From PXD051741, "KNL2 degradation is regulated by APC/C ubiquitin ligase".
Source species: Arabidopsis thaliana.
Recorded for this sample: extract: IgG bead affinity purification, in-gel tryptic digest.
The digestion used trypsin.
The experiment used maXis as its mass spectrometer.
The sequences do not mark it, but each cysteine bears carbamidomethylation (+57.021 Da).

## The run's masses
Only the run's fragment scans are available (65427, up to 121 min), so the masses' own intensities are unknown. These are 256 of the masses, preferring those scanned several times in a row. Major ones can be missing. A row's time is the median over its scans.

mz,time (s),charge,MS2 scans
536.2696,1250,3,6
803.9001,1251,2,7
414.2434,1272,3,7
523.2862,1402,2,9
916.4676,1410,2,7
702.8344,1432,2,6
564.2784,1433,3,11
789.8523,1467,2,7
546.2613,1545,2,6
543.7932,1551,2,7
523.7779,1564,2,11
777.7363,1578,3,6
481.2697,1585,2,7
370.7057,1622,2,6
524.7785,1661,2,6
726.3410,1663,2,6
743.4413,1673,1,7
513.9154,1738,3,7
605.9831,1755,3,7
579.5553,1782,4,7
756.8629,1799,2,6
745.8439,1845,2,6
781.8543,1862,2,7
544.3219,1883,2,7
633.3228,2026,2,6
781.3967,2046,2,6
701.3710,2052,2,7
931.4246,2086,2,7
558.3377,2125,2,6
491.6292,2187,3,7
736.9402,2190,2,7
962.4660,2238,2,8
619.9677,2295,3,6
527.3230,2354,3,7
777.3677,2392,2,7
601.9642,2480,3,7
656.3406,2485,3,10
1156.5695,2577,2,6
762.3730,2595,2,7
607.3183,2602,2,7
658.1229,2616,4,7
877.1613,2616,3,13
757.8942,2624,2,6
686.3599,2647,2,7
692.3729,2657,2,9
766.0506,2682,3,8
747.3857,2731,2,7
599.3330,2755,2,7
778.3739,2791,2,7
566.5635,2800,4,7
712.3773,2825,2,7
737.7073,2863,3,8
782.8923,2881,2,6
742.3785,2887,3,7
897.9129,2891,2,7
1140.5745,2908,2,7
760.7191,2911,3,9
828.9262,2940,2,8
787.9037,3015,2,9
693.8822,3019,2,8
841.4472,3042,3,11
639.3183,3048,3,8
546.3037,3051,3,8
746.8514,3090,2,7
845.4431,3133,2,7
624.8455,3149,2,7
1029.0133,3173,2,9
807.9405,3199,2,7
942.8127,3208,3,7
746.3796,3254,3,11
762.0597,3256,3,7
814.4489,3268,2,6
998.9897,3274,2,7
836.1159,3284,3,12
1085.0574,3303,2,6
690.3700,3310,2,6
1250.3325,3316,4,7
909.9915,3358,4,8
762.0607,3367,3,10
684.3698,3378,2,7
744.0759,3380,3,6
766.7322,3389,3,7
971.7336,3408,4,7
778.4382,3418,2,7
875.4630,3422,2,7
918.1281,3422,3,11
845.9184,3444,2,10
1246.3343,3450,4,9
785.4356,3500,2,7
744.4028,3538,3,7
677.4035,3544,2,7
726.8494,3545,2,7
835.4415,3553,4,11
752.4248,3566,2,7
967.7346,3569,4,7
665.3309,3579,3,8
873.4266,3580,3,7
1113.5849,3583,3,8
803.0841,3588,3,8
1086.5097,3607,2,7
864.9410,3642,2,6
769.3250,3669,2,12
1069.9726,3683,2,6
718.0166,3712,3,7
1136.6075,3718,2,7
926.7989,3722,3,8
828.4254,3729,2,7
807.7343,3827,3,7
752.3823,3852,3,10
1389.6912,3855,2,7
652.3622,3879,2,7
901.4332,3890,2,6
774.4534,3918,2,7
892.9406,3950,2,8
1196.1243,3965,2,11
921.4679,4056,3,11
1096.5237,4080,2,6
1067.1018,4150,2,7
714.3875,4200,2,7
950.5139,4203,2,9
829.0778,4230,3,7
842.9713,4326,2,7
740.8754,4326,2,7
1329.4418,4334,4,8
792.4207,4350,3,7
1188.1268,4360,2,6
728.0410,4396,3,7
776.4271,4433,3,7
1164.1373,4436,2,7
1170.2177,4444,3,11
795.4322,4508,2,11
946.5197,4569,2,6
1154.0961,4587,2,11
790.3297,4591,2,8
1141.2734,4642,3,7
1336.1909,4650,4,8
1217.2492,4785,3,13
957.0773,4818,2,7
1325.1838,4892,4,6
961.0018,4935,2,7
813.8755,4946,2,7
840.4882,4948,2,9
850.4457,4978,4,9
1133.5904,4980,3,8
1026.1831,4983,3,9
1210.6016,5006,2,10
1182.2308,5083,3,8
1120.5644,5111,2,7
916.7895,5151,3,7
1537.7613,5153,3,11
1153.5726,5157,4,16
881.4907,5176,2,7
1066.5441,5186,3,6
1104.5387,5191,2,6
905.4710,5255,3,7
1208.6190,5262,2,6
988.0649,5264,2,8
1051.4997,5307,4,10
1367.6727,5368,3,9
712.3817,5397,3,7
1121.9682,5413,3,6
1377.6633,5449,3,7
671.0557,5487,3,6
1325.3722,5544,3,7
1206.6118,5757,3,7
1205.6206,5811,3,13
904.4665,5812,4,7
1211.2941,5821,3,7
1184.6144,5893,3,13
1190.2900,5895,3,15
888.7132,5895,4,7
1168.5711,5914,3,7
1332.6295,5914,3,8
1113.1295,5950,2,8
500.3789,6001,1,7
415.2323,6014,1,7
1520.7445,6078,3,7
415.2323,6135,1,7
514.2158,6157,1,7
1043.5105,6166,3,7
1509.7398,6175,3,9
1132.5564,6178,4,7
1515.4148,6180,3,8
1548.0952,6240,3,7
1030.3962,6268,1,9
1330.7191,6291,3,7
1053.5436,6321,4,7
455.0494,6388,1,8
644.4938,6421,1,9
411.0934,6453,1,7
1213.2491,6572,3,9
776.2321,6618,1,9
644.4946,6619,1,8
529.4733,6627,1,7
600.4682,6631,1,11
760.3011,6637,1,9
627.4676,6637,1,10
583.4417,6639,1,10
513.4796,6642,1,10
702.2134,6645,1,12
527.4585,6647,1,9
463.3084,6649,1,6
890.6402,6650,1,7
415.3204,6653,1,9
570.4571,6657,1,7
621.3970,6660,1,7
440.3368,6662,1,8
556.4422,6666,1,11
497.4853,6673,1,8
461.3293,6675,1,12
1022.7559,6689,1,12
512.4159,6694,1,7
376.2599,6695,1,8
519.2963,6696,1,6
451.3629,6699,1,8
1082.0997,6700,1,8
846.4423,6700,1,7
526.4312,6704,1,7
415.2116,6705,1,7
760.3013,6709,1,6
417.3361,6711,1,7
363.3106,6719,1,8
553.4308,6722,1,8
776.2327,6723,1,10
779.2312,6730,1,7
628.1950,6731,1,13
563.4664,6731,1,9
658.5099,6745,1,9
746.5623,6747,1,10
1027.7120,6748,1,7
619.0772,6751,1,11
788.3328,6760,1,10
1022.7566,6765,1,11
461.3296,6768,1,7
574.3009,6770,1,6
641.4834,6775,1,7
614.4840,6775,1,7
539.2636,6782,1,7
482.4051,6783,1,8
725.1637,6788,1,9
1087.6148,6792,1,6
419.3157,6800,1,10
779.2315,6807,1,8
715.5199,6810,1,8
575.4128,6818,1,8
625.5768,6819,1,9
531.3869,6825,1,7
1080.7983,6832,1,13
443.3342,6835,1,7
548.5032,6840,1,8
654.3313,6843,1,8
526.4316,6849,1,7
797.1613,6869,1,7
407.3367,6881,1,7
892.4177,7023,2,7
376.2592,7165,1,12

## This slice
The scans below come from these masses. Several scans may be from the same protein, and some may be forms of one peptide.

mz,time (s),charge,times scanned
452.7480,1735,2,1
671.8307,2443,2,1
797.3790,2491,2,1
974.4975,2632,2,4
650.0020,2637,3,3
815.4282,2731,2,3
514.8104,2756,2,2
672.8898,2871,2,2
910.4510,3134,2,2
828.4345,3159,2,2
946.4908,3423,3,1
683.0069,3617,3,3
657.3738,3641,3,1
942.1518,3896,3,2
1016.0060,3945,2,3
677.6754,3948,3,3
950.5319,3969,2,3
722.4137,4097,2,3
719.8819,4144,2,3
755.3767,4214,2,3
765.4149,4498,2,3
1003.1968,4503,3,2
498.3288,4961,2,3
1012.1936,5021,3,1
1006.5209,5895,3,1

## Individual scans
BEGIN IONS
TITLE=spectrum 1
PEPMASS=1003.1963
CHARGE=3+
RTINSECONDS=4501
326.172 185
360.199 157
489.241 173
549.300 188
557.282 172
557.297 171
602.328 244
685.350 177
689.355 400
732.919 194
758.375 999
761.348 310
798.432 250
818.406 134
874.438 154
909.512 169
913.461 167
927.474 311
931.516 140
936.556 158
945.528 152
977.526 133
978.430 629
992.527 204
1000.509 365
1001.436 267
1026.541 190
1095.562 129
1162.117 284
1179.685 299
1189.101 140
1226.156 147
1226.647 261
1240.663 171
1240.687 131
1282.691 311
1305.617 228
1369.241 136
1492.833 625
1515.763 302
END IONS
Identified fragments: 360.199 y3 +NAR, 489.241 y4 +E, 602.328 y5 +L, 689.355 y6 +S, 818.406 y7 +E, 978.430 y8 +C, 1305.617 y11 +DIV, 1515.763 y13 +PL, 758.375 y13++, 927.474 y17++, 1162.117 y21++, 1226.156 y22++ +Q, 1282.691 y23++ +I, 557.297 b6, 685.350 b7 +Q, 798.432 b8 +L, 913.461 b9 +D, 1026.541 b10 +I, 1492.833 b15, 909.512 b18++ +PLD, 326.172 int PLD
Suggested sequence: DGVTAIQLDIKPAGIPLDIVCESLENAR
Confidence: 0.99

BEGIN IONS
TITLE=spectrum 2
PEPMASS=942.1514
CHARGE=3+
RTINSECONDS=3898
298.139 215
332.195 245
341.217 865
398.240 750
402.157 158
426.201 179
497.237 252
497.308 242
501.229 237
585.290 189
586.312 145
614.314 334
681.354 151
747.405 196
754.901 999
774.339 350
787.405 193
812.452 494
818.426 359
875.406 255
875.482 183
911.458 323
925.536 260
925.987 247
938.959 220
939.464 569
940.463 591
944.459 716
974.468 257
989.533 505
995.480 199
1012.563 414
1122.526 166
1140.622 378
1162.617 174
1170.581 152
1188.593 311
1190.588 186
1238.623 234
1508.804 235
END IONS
Identified fragments: 341.217 y3 +PPK, 398.240 y4 +G, 497.308 y5 +V, 812.452 y8 +DSL, 925.536 y9 +L, 1012.563 y10 +S, 1140.622 y11 +Q, 1508.804 y15, 754.901 y15++, 875.482 y18++ +LGA, 925.987 y19++ +T, 1162.617 y23++, 402.157 b4, 501.229 b5 +V, 614.314 b6 +L, 774.339 b7 +C, 875.406 b8 +T, 974.468 b9 +V, 1188.593 b11 +TL, 1170.581 b11-H2O, 298.139 int PAE, 497.237 int PAEAQ
Suggested sequence: GDTQVLCTVTLGAPAEAQSLDSLVGPPK
Confidence: 0.99

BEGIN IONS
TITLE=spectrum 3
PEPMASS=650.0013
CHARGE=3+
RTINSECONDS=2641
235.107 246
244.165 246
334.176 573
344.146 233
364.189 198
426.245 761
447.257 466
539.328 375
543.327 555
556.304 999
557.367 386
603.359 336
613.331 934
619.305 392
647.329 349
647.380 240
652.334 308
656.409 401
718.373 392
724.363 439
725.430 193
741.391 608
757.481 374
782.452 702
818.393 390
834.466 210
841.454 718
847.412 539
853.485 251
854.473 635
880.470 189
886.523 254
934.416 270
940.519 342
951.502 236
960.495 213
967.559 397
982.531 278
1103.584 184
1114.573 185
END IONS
Identified fragments: 244.165 y2 +PK, 557.367 y5 +SIL, 757.481 y7 +SL, 886.523 y8 +E, 934.416 b8, 556.304 y10-H2O++
Suggested sequence: KVFEEEGDQESLSILPK
Confidence: 0.90
Likely interfering peptide: SFVLIQGPPGTGK [z=2] - 235.107 b2, 334.176 b3, 447.257 b4, 613.331 y7, 741.391 y8, 854.473 y9, 967.559 y10

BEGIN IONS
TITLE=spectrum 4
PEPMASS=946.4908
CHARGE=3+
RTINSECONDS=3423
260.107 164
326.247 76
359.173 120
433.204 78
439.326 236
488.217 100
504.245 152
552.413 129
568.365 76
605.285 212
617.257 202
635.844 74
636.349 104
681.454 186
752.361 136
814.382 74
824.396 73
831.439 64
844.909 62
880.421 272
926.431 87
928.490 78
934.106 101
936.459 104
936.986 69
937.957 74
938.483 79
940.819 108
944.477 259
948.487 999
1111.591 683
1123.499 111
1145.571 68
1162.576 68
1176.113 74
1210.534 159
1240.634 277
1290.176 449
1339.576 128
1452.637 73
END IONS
Identified fragments: no assignments
Suggested sequence: not identified

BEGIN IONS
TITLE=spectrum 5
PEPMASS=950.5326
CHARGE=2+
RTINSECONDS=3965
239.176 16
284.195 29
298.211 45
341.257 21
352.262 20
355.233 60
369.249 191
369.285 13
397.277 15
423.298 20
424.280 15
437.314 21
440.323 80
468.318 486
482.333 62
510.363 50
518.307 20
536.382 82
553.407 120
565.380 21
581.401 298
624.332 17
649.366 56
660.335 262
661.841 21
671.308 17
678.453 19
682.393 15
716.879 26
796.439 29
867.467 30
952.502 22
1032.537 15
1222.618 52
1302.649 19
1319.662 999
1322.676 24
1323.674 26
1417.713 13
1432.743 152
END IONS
Identified fragments: 649.366 y5, 796.439 y6 +F, 867.467 y7 +A, 1222.618 y10 +PEE, 1319.662 y11 +P, 660.335 y11++, 1432.743 y12 +L, 716.879 y12++, 298.211 b3 +ALL, 369.249 b4 +A, 468.318 b5 +V, 581.401 b6 +L, 678.453 b7 +P, 1302.649 y11-NH3, 341.257 a4, 440.323 a5, 553.407 a6, 284.195 int LAV, 397.277 int LLAV, 671.308 int PPEEAF
Suggested sequence: ALLAVLPPEEAFPYTIR
Confidence: 0.99

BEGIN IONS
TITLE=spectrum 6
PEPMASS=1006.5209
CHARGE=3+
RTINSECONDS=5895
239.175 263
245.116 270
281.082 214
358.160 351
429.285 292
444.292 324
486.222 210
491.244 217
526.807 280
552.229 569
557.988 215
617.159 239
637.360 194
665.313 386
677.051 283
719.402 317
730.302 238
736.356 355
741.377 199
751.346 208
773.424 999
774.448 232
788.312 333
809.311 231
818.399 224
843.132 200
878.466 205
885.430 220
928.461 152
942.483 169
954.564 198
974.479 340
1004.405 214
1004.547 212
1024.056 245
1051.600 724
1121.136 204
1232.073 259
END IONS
Identified fragments: 444.292 y4, 1051.600 y10, 552.229 b5, 665.313 b6 +L, 736.356 b7 +A, 1004.547 y20-H2O++
Suggested sequence: [Gln->pyro-Glu]-QDPDILAANASSAALMLSDVPWGGPIGVIR
Confidence: 0.60
Alternatives: other - 0.40

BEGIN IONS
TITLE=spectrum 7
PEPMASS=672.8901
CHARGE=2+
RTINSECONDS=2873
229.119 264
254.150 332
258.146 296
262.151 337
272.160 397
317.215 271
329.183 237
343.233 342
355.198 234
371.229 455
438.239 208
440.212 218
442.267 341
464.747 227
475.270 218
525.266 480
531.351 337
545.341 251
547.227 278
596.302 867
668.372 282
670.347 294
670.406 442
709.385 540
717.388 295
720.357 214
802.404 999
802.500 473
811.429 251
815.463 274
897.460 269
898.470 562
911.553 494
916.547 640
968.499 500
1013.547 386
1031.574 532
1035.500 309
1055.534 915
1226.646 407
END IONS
Identified fragments: 317.215 y3 +VAK, 531.351 y5 +TI, 802.500 y8 +GTL, 916.547 y9 +N, 1031.574 y10 +D, 525.266 b5-H2O, 897.460 b9-H2O, 254.150 int GTL-H2O, 272.160 int GTL
Suggested sequence: LSIDNGTLTIVAK
Confidence: 0.90

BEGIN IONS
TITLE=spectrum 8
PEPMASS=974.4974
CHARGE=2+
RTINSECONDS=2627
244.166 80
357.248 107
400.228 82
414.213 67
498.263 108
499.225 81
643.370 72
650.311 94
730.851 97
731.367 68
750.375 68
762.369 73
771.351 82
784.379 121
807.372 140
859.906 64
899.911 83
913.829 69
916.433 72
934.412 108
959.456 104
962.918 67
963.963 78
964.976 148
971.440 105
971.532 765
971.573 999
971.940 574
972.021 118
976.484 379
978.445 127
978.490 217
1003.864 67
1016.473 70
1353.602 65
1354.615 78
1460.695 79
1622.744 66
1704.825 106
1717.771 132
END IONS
Identified fragments: 244.166 y2 +PK, 357.248 y3 +L, 762.369 b6, 934.412 b8 +GD, 1704.825 b15
Suggested sequence: KVFEEEGDQESLSILPK
Confidence: 0.90

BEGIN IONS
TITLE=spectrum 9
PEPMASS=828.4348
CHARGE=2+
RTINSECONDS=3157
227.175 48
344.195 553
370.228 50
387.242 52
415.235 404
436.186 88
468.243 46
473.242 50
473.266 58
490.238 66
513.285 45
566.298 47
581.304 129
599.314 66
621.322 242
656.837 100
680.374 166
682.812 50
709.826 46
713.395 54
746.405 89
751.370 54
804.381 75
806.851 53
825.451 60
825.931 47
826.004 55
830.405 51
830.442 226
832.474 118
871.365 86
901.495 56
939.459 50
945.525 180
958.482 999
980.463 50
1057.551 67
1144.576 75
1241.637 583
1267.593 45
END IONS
Identified fragments: 746.405 y8, 958.482 y10 +PD, 1057.551 y11 +V, 1144.576 y12 +S, 1241.637 y13 +P, 621.322 y13++, 656.837 y14++ +A, 344.195 b3 +[Delta:H(2)C(2)]-LGF, 415.235 b4 +A, 599.314 b6 +PS, 581.304 b6-H2O, 680.374 b7-H2O, 387.242 a4
Suggested sequence: [Delta:H(2)C(2)]-LGFAPSVPDSPVSAGTK
Confidence: 0.40
Alternatives: other - 0.60

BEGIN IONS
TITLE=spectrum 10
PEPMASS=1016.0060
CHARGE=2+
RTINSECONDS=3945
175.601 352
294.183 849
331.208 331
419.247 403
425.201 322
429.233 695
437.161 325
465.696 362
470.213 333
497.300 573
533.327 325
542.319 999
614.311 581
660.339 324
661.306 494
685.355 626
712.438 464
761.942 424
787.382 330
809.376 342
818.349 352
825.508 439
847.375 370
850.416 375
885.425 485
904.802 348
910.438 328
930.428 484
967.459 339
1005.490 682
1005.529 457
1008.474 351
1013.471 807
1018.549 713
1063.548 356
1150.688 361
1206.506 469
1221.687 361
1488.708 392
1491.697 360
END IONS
Identified fragments: 294.183 y2 +FK, 1206.506 y10, 429.233 b4, 542.319 b5 +I, 712.438 b7 +LG, 825.508 b8 +L, 850.416 y15-H2O++
Suggested sequence: IVTDILGLEDHLGDMDFK
Confidence: 0.90

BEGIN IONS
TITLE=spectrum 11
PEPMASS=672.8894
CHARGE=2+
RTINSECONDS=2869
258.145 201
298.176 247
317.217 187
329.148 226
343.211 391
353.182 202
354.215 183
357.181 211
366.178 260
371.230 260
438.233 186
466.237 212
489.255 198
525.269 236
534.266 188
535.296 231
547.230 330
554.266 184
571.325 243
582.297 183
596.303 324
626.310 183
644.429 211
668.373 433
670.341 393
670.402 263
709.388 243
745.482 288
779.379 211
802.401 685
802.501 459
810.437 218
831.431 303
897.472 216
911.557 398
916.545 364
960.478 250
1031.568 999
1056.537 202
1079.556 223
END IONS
The same precursor as scan 7 and at about the same time. The peaks in common include scan 7's y3, y8, y9 and y10.
Identified fragments: 317.217 y3 +VAK, 644.429 y6 +LTI, 745.482 y7 +T, 802.501 y8 +G, 916.545 y9 +N, 1031.568 y10 +D, 525.269 b5-H2O, 897.472 b9-H2O
Suggested sequence: LSIDNGTLTIVAK
Confidence: 0.99

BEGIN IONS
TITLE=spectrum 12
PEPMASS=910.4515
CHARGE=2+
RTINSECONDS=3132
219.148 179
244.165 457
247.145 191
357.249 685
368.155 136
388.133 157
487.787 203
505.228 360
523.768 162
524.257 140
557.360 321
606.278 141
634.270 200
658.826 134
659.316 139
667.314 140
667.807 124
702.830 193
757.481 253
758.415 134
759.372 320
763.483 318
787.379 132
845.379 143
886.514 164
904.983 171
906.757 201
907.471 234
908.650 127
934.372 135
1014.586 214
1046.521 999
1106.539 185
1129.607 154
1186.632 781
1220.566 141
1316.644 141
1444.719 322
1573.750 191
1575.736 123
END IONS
Against scan 8, this peptide measures about 128.09 Da lighter. The peaks in common include that scan's y2 and y3. Shifted by that mass: that scan's b6 to 634.270 (b5 here).
Identified fragments: 244.165 y2 +PK, 357.249 y3 +L, 557.360 y5 +SI, 757.481 y7 +SL, 886.514 y8 +E, 1014.586 y9 +Q, 1129.607 y10 +D, 1186.632 y11 +G, 1444.719 y13 +EE, 1573.750 y14 +E, 787.379 y14++, 247.145 b2 +VF, 505.228 b4 +EE, 634.270 b5 +E, 934.372 b8 +GDQ, 219.148 a2, 606.278 a5, 388.133 int EEE
Suggested sequence: VFEEEGDQESLSILPK
Confidence: 0.99

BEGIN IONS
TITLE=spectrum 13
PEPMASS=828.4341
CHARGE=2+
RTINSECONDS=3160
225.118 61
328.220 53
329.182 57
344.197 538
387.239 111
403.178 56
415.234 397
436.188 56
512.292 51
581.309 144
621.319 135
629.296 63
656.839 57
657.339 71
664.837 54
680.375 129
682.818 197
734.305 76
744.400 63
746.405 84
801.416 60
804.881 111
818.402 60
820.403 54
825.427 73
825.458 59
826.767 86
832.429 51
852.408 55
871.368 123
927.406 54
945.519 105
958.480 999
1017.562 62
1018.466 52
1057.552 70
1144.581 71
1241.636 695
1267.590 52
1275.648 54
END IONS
Identified fragments: 746.405 y8, 958.480 y10 +PD, 1057.552 y11 +V, 1144.581 y12 +S, 1241.636 y13 +P, 621.319 y13++, 656.839 y14++ +A, 344.197 b3 +[Delta:H(2)C(2)]-LGF, 415.234 b4 +A, 512.292 b5 +P, 581.309 b6-H2O, 680.375 b7-H2O, 387.239 a4, 657.339 y14++ iso1
Suggested sequence: [Delta:H(2)C(2)]-LGFAPSVPDSPVSAGTK
Confidence: 0.40
Alternatives: other - 0.60

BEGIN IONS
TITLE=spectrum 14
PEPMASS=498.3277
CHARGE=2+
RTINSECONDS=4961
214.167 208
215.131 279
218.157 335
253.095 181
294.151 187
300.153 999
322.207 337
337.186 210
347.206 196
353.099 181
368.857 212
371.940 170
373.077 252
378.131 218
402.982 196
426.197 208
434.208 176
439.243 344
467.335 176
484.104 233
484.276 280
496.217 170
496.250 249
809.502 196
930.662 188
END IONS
Identified fragments: 467.335 b4
Suggested sequence: KPKIPRTR
Confidence: 0.50
Alternatives: other - 0.50

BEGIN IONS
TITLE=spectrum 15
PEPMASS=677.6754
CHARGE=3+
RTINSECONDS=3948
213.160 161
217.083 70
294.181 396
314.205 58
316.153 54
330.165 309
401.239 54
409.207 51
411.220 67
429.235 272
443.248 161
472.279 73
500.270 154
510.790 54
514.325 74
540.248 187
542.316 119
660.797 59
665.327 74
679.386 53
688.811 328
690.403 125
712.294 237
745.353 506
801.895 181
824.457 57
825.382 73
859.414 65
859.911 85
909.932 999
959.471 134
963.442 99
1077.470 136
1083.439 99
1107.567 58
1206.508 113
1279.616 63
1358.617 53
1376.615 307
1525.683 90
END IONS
Same neutral mass as scan 10, at another charge and at about the same time. Recurring here: scan 10's b4, b5, y2 and y10.
Identified fragments: 294.181 y2 +FK, 409.207 y3 +D, 540.248 y4 +M, 712.294 y6 +GD, 825.382 y7 +L, 1077.470 y9 +DH, 1206.508 y10 +E, 1376.615 y12 +GL, 688.811 y12++, 745.353 y13++ +L, 801.895 y14++ +I, 859.414 y15++ +D, 909.932 y16++ +T, 959.471 y17++ +V, 213.160 b2 +IV, 314.205 b3 +T, 429.235 b4 +D, 542.316 b5 +I, 411.220 b4-H2O, 401.239 a4, 514.325 a5, 217.083 int TD, 316.153 int VTD, 330.165 int TDI, 443.248 int TDIL, 859.911 y15++ iso1
Suggested sequence: IVTDILGLEDHLGDMDFK
Confidence: 0.99

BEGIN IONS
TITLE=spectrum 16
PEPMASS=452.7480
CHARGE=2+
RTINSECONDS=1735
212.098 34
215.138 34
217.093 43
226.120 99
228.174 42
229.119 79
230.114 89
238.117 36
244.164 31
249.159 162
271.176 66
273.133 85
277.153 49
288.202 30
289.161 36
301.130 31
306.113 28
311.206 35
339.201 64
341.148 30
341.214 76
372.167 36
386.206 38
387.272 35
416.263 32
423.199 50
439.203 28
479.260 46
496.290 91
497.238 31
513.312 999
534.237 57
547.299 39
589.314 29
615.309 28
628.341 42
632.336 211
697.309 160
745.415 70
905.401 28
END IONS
Identified fragments: 288.202 y2 +IR, 416.263 y3 +Q, 513.312 y4 +P, 628.341 y5 +D, 277.153 b2 +YL, 271.176 y2-NH3, 496.290 y4-NH3, 249.159 a2, 226.120 int PQ, 229.119 int LD, 339.201 int PQI
Suggested sequence: YLDPQIR
Confidence: 0.95

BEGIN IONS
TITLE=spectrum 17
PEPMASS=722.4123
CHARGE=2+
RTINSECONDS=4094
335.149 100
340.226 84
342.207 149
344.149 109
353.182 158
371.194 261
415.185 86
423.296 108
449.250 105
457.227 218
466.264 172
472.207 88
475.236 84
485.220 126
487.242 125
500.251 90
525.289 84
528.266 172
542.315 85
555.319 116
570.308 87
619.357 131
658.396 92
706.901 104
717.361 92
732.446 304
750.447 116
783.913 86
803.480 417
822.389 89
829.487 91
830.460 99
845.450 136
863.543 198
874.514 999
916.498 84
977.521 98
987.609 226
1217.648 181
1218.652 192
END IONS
Identified fragments: 619.357 y5, 732.446 y6 +L, 803.480 y7 +A, 874.514 y8 +A, 987.609 y9 +L, 1217.648 y11 +DD, 342.207 b3 +LLD, 457.227 b4 +D, 570.308 b5 +L, 542.315 a5, 344.149 int LDD, 371.194 int DLAA, 415.185 int DDLA, 1218.652 y11 iso1
Suggested sequence: LLDDLAALRPTVF
Confidence: 0.99

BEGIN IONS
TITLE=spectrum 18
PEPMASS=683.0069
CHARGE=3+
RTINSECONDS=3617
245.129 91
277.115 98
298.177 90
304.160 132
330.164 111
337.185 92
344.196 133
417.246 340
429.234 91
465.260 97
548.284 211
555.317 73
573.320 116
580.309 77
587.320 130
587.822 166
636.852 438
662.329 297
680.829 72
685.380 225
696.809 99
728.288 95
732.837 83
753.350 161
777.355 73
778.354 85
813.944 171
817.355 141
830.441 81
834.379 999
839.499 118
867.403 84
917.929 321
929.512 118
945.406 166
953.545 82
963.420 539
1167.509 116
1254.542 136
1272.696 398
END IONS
Compared with scan 15, the neutral mass is about 15.99 Da heavier. The peaks in common include scan 15's b4. Moved by the same mass, divided by the ion's charge: scan 15's y6 to 728.288, y12++ to 696.809, y13++ to 753.350, y15++ to 867.403, y16++ to 917.929.
Identified fragments: 728.288 y6, 696.809 y12++, 753.350 y13++ +L, 867.403 y15++ +DI, 917.929 y16++ +T, 429.234 b4
Suggested sequence: IVTDILGLEDHLGDM[Oxidation]DFK
Confidence: 0.90

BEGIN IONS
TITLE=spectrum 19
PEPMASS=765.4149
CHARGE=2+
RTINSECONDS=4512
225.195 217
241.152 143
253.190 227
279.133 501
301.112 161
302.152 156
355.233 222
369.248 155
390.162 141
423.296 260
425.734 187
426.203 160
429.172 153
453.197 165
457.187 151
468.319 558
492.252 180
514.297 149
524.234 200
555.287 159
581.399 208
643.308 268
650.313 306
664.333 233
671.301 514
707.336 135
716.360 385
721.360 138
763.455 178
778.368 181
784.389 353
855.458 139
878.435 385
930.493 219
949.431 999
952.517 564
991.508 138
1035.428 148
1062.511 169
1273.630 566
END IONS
Compared with scan 5, this peptide measures about 370.24 Da lighter. The peaks in common include that scan's b4, b5 and b6. Moved by the same mass: scan 5's y5 to 279.133 (y2 here), y6 to 426.203 (y3 here), y11 to 949.431 (y8 here), y12 to 1062.511 (y9 here).
Identified fragments: 279.133 y2 +PY, 426.203 y3 +F, 949.431 y8, 1062.511 y9 +L, 369.248 b4, 468.319 b5 +V, 581.399 b6 +L, 453.197 int PPEE, 524.234 int PPEEA, 671.301 int PPEEAF
Suggested sequence: ALLAVLPPEEAFPY
Confidence: 0.85
Alternatives: other - 0.15

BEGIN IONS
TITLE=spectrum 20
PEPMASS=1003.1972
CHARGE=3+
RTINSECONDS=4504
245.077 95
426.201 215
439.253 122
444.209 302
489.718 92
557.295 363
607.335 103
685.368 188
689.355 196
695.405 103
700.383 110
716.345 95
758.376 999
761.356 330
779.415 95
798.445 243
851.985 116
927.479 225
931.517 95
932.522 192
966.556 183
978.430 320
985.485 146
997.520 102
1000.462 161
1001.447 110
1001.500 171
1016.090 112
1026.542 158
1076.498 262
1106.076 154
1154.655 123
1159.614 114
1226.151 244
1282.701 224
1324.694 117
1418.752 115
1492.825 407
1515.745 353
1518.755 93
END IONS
The same precursor as scan 1 and at about the same time. Recurring here: that scan's b15, y6, y8, y13, y13++, y17++, y22++ and y23++.
Identified fragments: 689.355 y6, 978.430 y8 +CE, 489.718 y8++, 1515.745 y13, 758.376 y13++, 927.479 y17++, 1226.151 y22++, 1282.701 y23++ +I, 444.209 b5, 557.295 b6 +I, 798.445 b8 +QL, 1026.542 b10 +DI, 1154.655 b11 +K, 1492.825 b15, 851.985 b17++ +PL, 1324.694 b25++, 426.201 b5-H2O, 997.520 parent-NH3+++, 439.253 int IPLD
Suggested sequence: DGVTAIQLDIKPAGIPLDIVCESLENAR
Confidence: 0.90

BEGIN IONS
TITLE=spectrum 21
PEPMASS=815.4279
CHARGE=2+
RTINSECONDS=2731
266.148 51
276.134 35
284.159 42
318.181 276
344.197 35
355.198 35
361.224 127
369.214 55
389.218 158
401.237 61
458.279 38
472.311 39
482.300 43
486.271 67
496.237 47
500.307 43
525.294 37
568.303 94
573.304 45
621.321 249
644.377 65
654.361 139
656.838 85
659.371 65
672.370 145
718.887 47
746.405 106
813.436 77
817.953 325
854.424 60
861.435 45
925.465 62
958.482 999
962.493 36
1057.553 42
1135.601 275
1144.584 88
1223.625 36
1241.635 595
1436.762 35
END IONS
Identified fragments: 659.371 y7, 746.405 y8 +S, 861.435 y9 +D, 958.482 y10 +P, 1057.553 y11 +V, 1144.584 y12 +S, 1241.635 y13 +P, 621.321 y13++, 656.838 y14++ +A, 318.181 b3 +LGF, 389.218 b4 +A, 486.271 b5 +P, 573.304 b6 +S, 672.370 b7 +V, 1223.625 y13-H2O, 654.361 b7-H2O, 361.224 a4, 458.279 a5, 644.377 a7, 266.148 int PSV-H2O, 276.134 int GFA, 284.159 int PSV, 355.198 int APSV, 496.237 int PSVPD
Suggested sequence: LGFAPSVPDSPVSAGTK
Confidence: 0.99

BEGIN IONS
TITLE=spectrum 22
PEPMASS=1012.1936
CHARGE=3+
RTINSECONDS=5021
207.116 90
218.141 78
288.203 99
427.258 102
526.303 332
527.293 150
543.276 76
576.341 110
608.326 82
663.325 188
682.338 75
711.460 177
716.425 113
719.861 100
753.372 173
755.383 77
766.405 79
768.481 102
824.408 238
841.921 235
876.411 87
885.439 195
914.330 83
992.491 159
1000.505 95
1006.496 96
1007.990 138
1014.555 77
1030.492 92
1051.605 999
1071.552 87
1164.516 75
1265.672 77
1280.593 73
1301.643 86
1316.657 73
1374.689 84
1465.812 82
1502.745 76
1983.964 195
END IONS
Identified fragments: 288.203 y2 +IR, 711.460 y7, 768.481 y8 +G, 1051.605 y10 +PW, 526.303 y10++, 1465.812 y14, 682.338 b6, 753.372 b7 +A, 824.408 b8 +A, 1983.964 b20, 427.258 y4-NH3
Suggested sequence: QDPDILAANASSAALMLSDVPWGGPIGVIR
Confidence: 0.90

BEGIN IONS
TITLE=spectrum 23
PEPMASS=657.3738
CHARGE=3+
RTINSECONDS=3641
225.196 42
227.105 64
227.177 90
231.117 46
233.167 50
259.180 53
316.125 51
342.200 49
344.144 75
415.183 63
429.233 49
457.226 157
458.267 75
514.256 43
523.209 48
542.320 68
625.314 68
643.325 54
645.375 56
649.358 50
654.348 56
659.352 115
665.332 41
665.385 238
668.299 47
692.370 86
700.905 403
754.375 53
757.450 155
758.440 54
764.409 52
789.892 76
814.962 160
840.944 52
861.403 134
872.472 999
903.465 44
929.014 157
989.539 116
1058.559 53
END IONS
Identified fragments: 458.267 y4, 692.370 y6 +FS, 989.539 y9 +PTV, 665.385 y12++ +ALR, 700.905 y13++ +A, 757.450 y14++ +L, 814.962 y15++ +D, 872.472 y16++ +D, 929.014 y17++ +L, 227.177 b2 +LL, 342.200 b3 +D, 457.226 b4 +D, 429.233 a4, 344.144 int LDD, 415.183 int DDLA
Suggested sequence: LLDDLAALRPTVFSSVPR
Confidence: 0.99

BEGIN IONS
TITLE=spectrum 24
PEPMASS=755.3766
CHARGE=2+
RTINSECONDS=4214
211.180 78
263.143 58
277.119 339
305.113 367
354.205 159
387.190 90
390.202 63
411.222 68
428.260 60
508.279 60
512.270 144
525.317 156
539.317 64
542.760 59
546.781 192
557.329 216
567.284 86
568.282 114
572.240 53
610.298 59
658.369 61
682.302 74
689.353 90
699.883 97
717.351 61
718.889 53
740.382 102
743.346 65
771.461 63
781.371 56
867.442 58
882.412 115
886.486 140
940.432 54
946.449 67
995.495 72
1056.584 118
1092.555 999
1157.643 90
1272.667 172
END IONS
Identified fragments: 682.302 y5, 781.371 y6 +V, 882.412 y7 +T, 995.495 y8 +L, 1092.555 y9 +P, 546.781 y9++, 305.113 b2 +[Acetyl]-DF, 387.190 y3-NH3, 277.119 a2, 390.202 a3, 689.353 int PLTVDY
Suggested sequence: [Acetyl]-DFLPLTVDYQEK
Confidence: 0.85
Alternatives: other - 0.15

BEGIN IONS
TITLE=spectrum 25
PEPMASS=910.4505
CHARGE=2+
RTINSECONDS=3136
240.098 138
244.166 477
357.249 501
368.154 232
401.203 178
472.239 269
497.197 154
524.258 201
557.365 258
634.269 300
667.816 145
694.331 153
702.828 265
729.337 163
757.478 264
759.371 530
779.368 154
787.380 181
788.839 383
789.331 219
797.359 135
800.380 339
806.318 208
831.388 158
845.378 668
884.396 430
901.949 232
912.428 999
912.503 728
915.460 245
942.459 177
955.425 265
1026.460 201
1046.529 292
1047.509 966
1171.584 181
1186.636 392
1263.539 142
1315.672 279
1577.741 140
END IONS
The same precursor as scan 12 and at about the same time. Recurring here: that scan's b5, y2, y3, y5, y7, y11 and y14++.
Identified fragments: 244.166 y2 +PK, 357.249 y3 +L, 557.365 y5 +SI, 757.478 y7 +SL, 1186.636 y11, 1315.672 y12 +E, 787.380 y14++ +EE, 634.269 b5, 806.318 b7 +GD, 1263.539 b11
Suggested sequence: VFEEEGDQESLSILPK
Confidence: 0.99

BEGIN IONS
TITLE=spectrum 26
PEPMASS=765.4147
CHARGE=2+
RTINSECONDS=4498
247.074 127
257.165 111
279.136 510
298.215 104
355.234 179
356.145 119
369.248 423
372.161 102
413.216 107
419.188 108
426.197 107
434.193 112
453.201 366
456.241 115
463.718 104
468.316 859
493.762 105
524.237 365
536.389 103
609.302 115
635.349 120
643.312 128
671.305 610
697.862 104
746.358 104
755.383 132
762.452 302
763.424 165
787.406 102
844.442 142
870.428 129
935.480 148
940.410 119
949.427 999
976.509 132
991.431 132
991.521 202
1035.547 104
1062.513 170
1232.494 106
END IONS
Same precursor as scan 19 and at about the same time. Recurring here: scan 19's b4, b5, y2, y3, y8 and y9.
Identified fragments: 279.136 y2 +PY, 426.197 y3 +F, 949.427 y8, 1062.513 y9 +L, 298.215 b3 +ALL, 369.248 b4 +A, 468.316 b5 +V, 356.145 int PEE, 524.237 int PPEEA, 671.305 int PPEEAF
Suggested sequence: ALLAVLPPEEAFPY
Confidence: 0.80
Alternatives: other - 0.20

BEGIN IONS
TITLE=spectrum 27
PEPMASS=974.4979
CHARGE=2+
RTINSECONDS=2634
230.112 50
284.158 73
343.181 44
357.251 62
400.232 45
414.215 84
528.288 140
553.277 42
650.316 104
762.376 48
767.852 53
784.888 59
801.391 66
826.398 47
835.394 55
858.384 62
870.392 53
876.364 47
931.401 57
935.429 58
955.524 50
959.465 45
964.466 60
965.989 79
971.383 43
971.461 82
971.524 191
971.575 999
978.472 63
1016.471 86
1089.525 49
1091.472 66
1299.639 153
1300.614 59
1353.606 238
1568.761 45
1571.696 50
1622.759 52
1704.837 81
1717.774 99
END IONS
Same precursor as scan 8 and at about the same time. The peaks in common include scan 8's b6, b15 and y3.
Identified fragments: 357.251 y3 +LPK, 762.376 b6, 1704.837 b15, 801.391 b7-H2O, 965.989 parent-NH3++
Suggested sequence: KVFEEEGDQESLSILPK
Confidence: 0.60
Alternatives: other - 0.40

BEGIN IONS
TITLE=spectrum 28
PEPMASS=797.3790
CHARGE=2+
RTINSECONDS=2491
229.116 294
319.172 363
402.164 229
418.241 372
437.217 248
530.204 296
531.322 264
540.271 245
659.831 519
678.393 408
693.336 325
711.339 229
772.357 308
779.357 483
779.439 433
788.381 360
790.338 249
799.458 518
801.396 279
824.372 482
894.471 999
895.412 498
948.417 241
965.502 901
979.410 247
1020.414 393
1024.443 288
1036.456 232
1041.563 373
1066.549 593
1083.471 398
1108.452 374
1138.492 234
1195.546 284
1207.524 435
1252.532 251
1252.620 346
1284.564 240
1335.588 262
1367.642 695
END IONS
Identified fragments: 437.217 y3 +FDR, 693.336 y6 +AAN, 824.372 y7 +M, 895.412 y8 +A, 1024.443 y9 +E, 1138.492 y10 +N, 1252.532 y11 +N
Suggested sequence: ELVNNEAMAANFDR
Confidence: 0.90

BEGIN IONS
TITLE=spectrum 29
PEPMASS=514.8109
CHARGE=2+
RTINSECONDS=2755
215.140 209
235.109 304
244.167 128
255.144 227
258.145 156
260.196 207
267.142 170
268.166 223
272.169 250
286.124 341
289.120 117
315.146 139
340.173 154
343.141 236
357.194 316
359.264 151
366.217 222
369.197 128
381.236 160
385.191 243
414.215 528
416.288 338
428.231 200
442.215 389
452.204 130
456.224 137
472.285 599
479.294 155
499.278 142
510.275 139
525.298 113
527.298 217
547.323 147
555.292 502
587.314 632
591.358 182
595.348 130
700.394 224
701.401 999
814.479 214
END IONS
Identified fragments: 260.196 y2 +LK, 359.264 y3 +V, 416.288 y4 +G, 547.323 y5 +M, 701.401 y7 +GP, 814.479 y8 +I, 215.140 b2 +TL, 268.166 int IGP, 286.124 int GPM, 343.141 int GPMG, 385.191 int PMGV
Suggested sequence: TLIGPMGVLK
Confidence: 0.99

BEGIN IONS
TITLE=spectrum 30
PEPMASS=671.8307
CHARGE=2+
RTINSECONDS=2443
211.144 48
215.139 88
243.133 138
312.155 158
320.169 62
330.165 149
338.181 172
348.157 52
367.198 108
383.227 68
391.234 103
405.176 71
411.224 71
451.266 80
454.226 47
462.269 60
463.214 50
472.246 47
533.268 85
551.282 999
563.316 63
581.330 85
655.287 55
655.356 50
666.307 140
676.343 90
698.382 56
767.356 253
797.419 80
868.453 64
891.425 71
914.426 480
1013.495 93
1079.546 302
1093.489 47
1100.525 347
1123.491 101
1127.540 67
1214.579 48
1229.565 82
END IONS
Identified fragments: 367.198 y3 +YGK, 454.226 y4 +S, 551.282 y5 +P, 666.307 y6 +D, 767.356 y7 +T, 914.426 y8 +F, 1013.495 y9 +V, 1100.525 y10 +S, 1229.565 y11 +E, 243.133 b2 +IE, 330.165 b3 +S, 533.268 y5-H2O, 312.155 b3-H2O, 411.224 b4-H2O, 215.139 a2, 348.157 int PSY, 405.176 int PSYG
Suggested sequence: IESVFTDPSYGK
Confidence: 0.99

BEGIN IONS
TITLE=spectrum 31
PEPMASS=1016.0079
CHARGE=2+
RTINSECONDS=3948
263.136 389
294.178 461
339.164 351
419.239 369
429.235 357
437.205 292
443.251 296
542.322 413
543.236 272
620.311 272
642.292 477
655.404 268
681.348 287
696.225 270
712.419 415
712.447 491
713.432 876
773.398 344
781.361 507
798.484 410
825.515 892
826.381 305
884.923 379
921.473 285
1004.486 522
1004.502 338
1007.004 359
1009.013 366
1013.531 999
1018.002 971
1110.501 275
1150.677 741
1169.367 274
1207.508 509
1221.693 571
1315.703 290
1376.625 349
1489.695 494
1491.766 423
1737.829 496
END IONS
Same neutral mass as scan 15, at another charge and at about the same time. Recurring here: scan 15's b4, b5, y2 and y12.
Identified fragments: 294.178 y2 +FK, 1376.625 y12, 1489.695 y13 +L, 429.235 b4, 542.322 b5 +I, 655.404 b6 +L, 712.419 b7 +G, 825.515 b8 +L, 1491.766 b14, 1737.829 b16 +MD, 1007.004 parent-H2O++, 443.251 int TDIL
Suggested sequence: IVTDILGLEDHLGDMDFK
Confidence: 0.90

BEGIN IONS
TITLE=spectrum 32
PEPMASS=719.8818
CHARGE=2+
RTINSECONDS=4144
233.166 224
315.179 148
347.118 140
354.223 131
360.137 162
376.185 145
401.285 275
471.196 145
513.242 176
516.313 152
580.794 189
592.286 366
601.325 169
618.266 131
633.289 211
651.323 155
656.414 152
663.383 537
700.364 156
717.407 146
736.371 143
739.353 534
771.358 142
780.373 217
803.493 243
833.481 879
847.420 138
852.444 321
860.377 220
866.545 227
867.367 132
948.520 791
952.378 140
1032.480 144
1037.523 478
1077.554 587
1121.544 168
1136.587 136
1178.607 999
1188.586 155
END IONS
Identified fragments: 401.285 y3 +IIR, 516.313 y4 +D, 663.383 y5 +F, 833.481 y7 +GL, 948.520 y8 +D, 1077.554 y9 +E, 1178.607 y10 +T, 580.794 y10-H2O++, 233.166 a2, 376.185 int LFD
Suggested sequence: FLTEDGLFDIIR
Confidence: 0.99

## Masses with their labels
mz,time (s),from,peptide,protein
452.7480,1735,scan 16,YLDPQIR,PNP2
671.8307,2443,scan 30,IESVFTDPSYGK,PNP2
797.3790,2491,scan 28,ELVNNEAMAANFDR,RFC1
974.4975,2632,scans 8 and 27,KVFEEEGDQESLSILPK,PNP2
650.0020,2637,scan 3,KVFEEEGDQESLSILPK,PNP2
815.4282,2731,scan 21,LGFAPSVPDSPVSAGTK,PNP2
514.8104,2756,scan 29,TLIGPMGVLK,PNP2
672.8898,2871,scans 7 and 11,LSIDNGTLTIVAK,PNP2
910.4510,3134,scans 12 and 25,VFEEEGDQESLSILPK,PNP2
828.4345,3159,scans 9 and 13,[Delta:H(2)C(2)]-LGFAPSVPDSPVSAGTK (only a guess),"PNP2, if the peptide is right"
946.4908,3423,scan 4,not assigned,-
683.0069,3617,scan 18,IVTDILGLEDHLGDM[Oxidation]DFK,PNP2
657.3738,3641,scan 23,LLDDLAALRPTVFSSVPR,LACS6
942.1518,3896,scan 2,GDTQVLCTVTLGAPAEAQSLDSLVGPPK,PNP2
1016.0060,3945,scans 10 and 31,IVTDILGLEDHLGDMDFK,PNP2
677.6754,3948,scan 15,IVTDILGLEDHLGDMDFK,PNP2
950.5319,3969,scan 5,ALLAVLPPEEAFPYTIR,PNP2
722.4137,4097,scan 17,LLDDLAALRPTVF,LACS6
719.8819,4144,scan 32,FLTEDGLFDIIR,RFC1
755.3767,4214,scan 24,[Acetyl]-DFLPLTVDYQEK,PNP2
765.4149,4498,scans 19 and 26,ALLAVLPPEEAFPY,PNP2
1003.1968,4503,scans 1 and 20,DGVTAIQLDIKPAGIPLDIVCESLENAR,PNP2
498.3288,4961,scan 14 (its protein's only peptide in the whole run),KPKIPRTR (uncertain),"Uncharacterized protein At2g28910 (Q93XZ9), if the peptide is right (rests on one peptide)"
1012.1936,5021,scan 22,QDPDILAANASSAALMLSDVPWGGPIGVIR,PNP2
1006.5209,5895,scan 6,[Gln->pyro-Glu]-QDPDILAANASSAALMLSDVPWGGPIGVIR (uncertain),"PNP2, if the peptide is right"

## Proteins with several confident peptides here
- Scans 1, 2, 3, 5, 7, 8, 10, 11, 12, 15, 16, 18, 19, 20, 21, 22, 24, 25, 29, 30 and 31: 14 peptides of Polyribonucleotide nucleotidyltransferase 2, mitochondrial (PNP2, Q9S7G6). These scans cover residues 32-48, 102-113, 171-200, 262-268, 301-312, 328-344, 395-422, 459-475, 533-550, 556-583, 623-632 and 643-655 of its 991 residues. Scans 6, 9, 13, 26 and 27 may belong here too.
- Scans 17 and 23: 2 peptides of Long chain acyl-CoA synthetase 6, peroxisomal (LACS6, Q8LPS1). These scans cover residues 340-357 of its 701 residues.
- Scans 28 and 32: 2 peptides of Replication factor C subunit 1 (RFC1, Q9C587). These scans cover residues 269-280 and 451-464 of its 956 residues.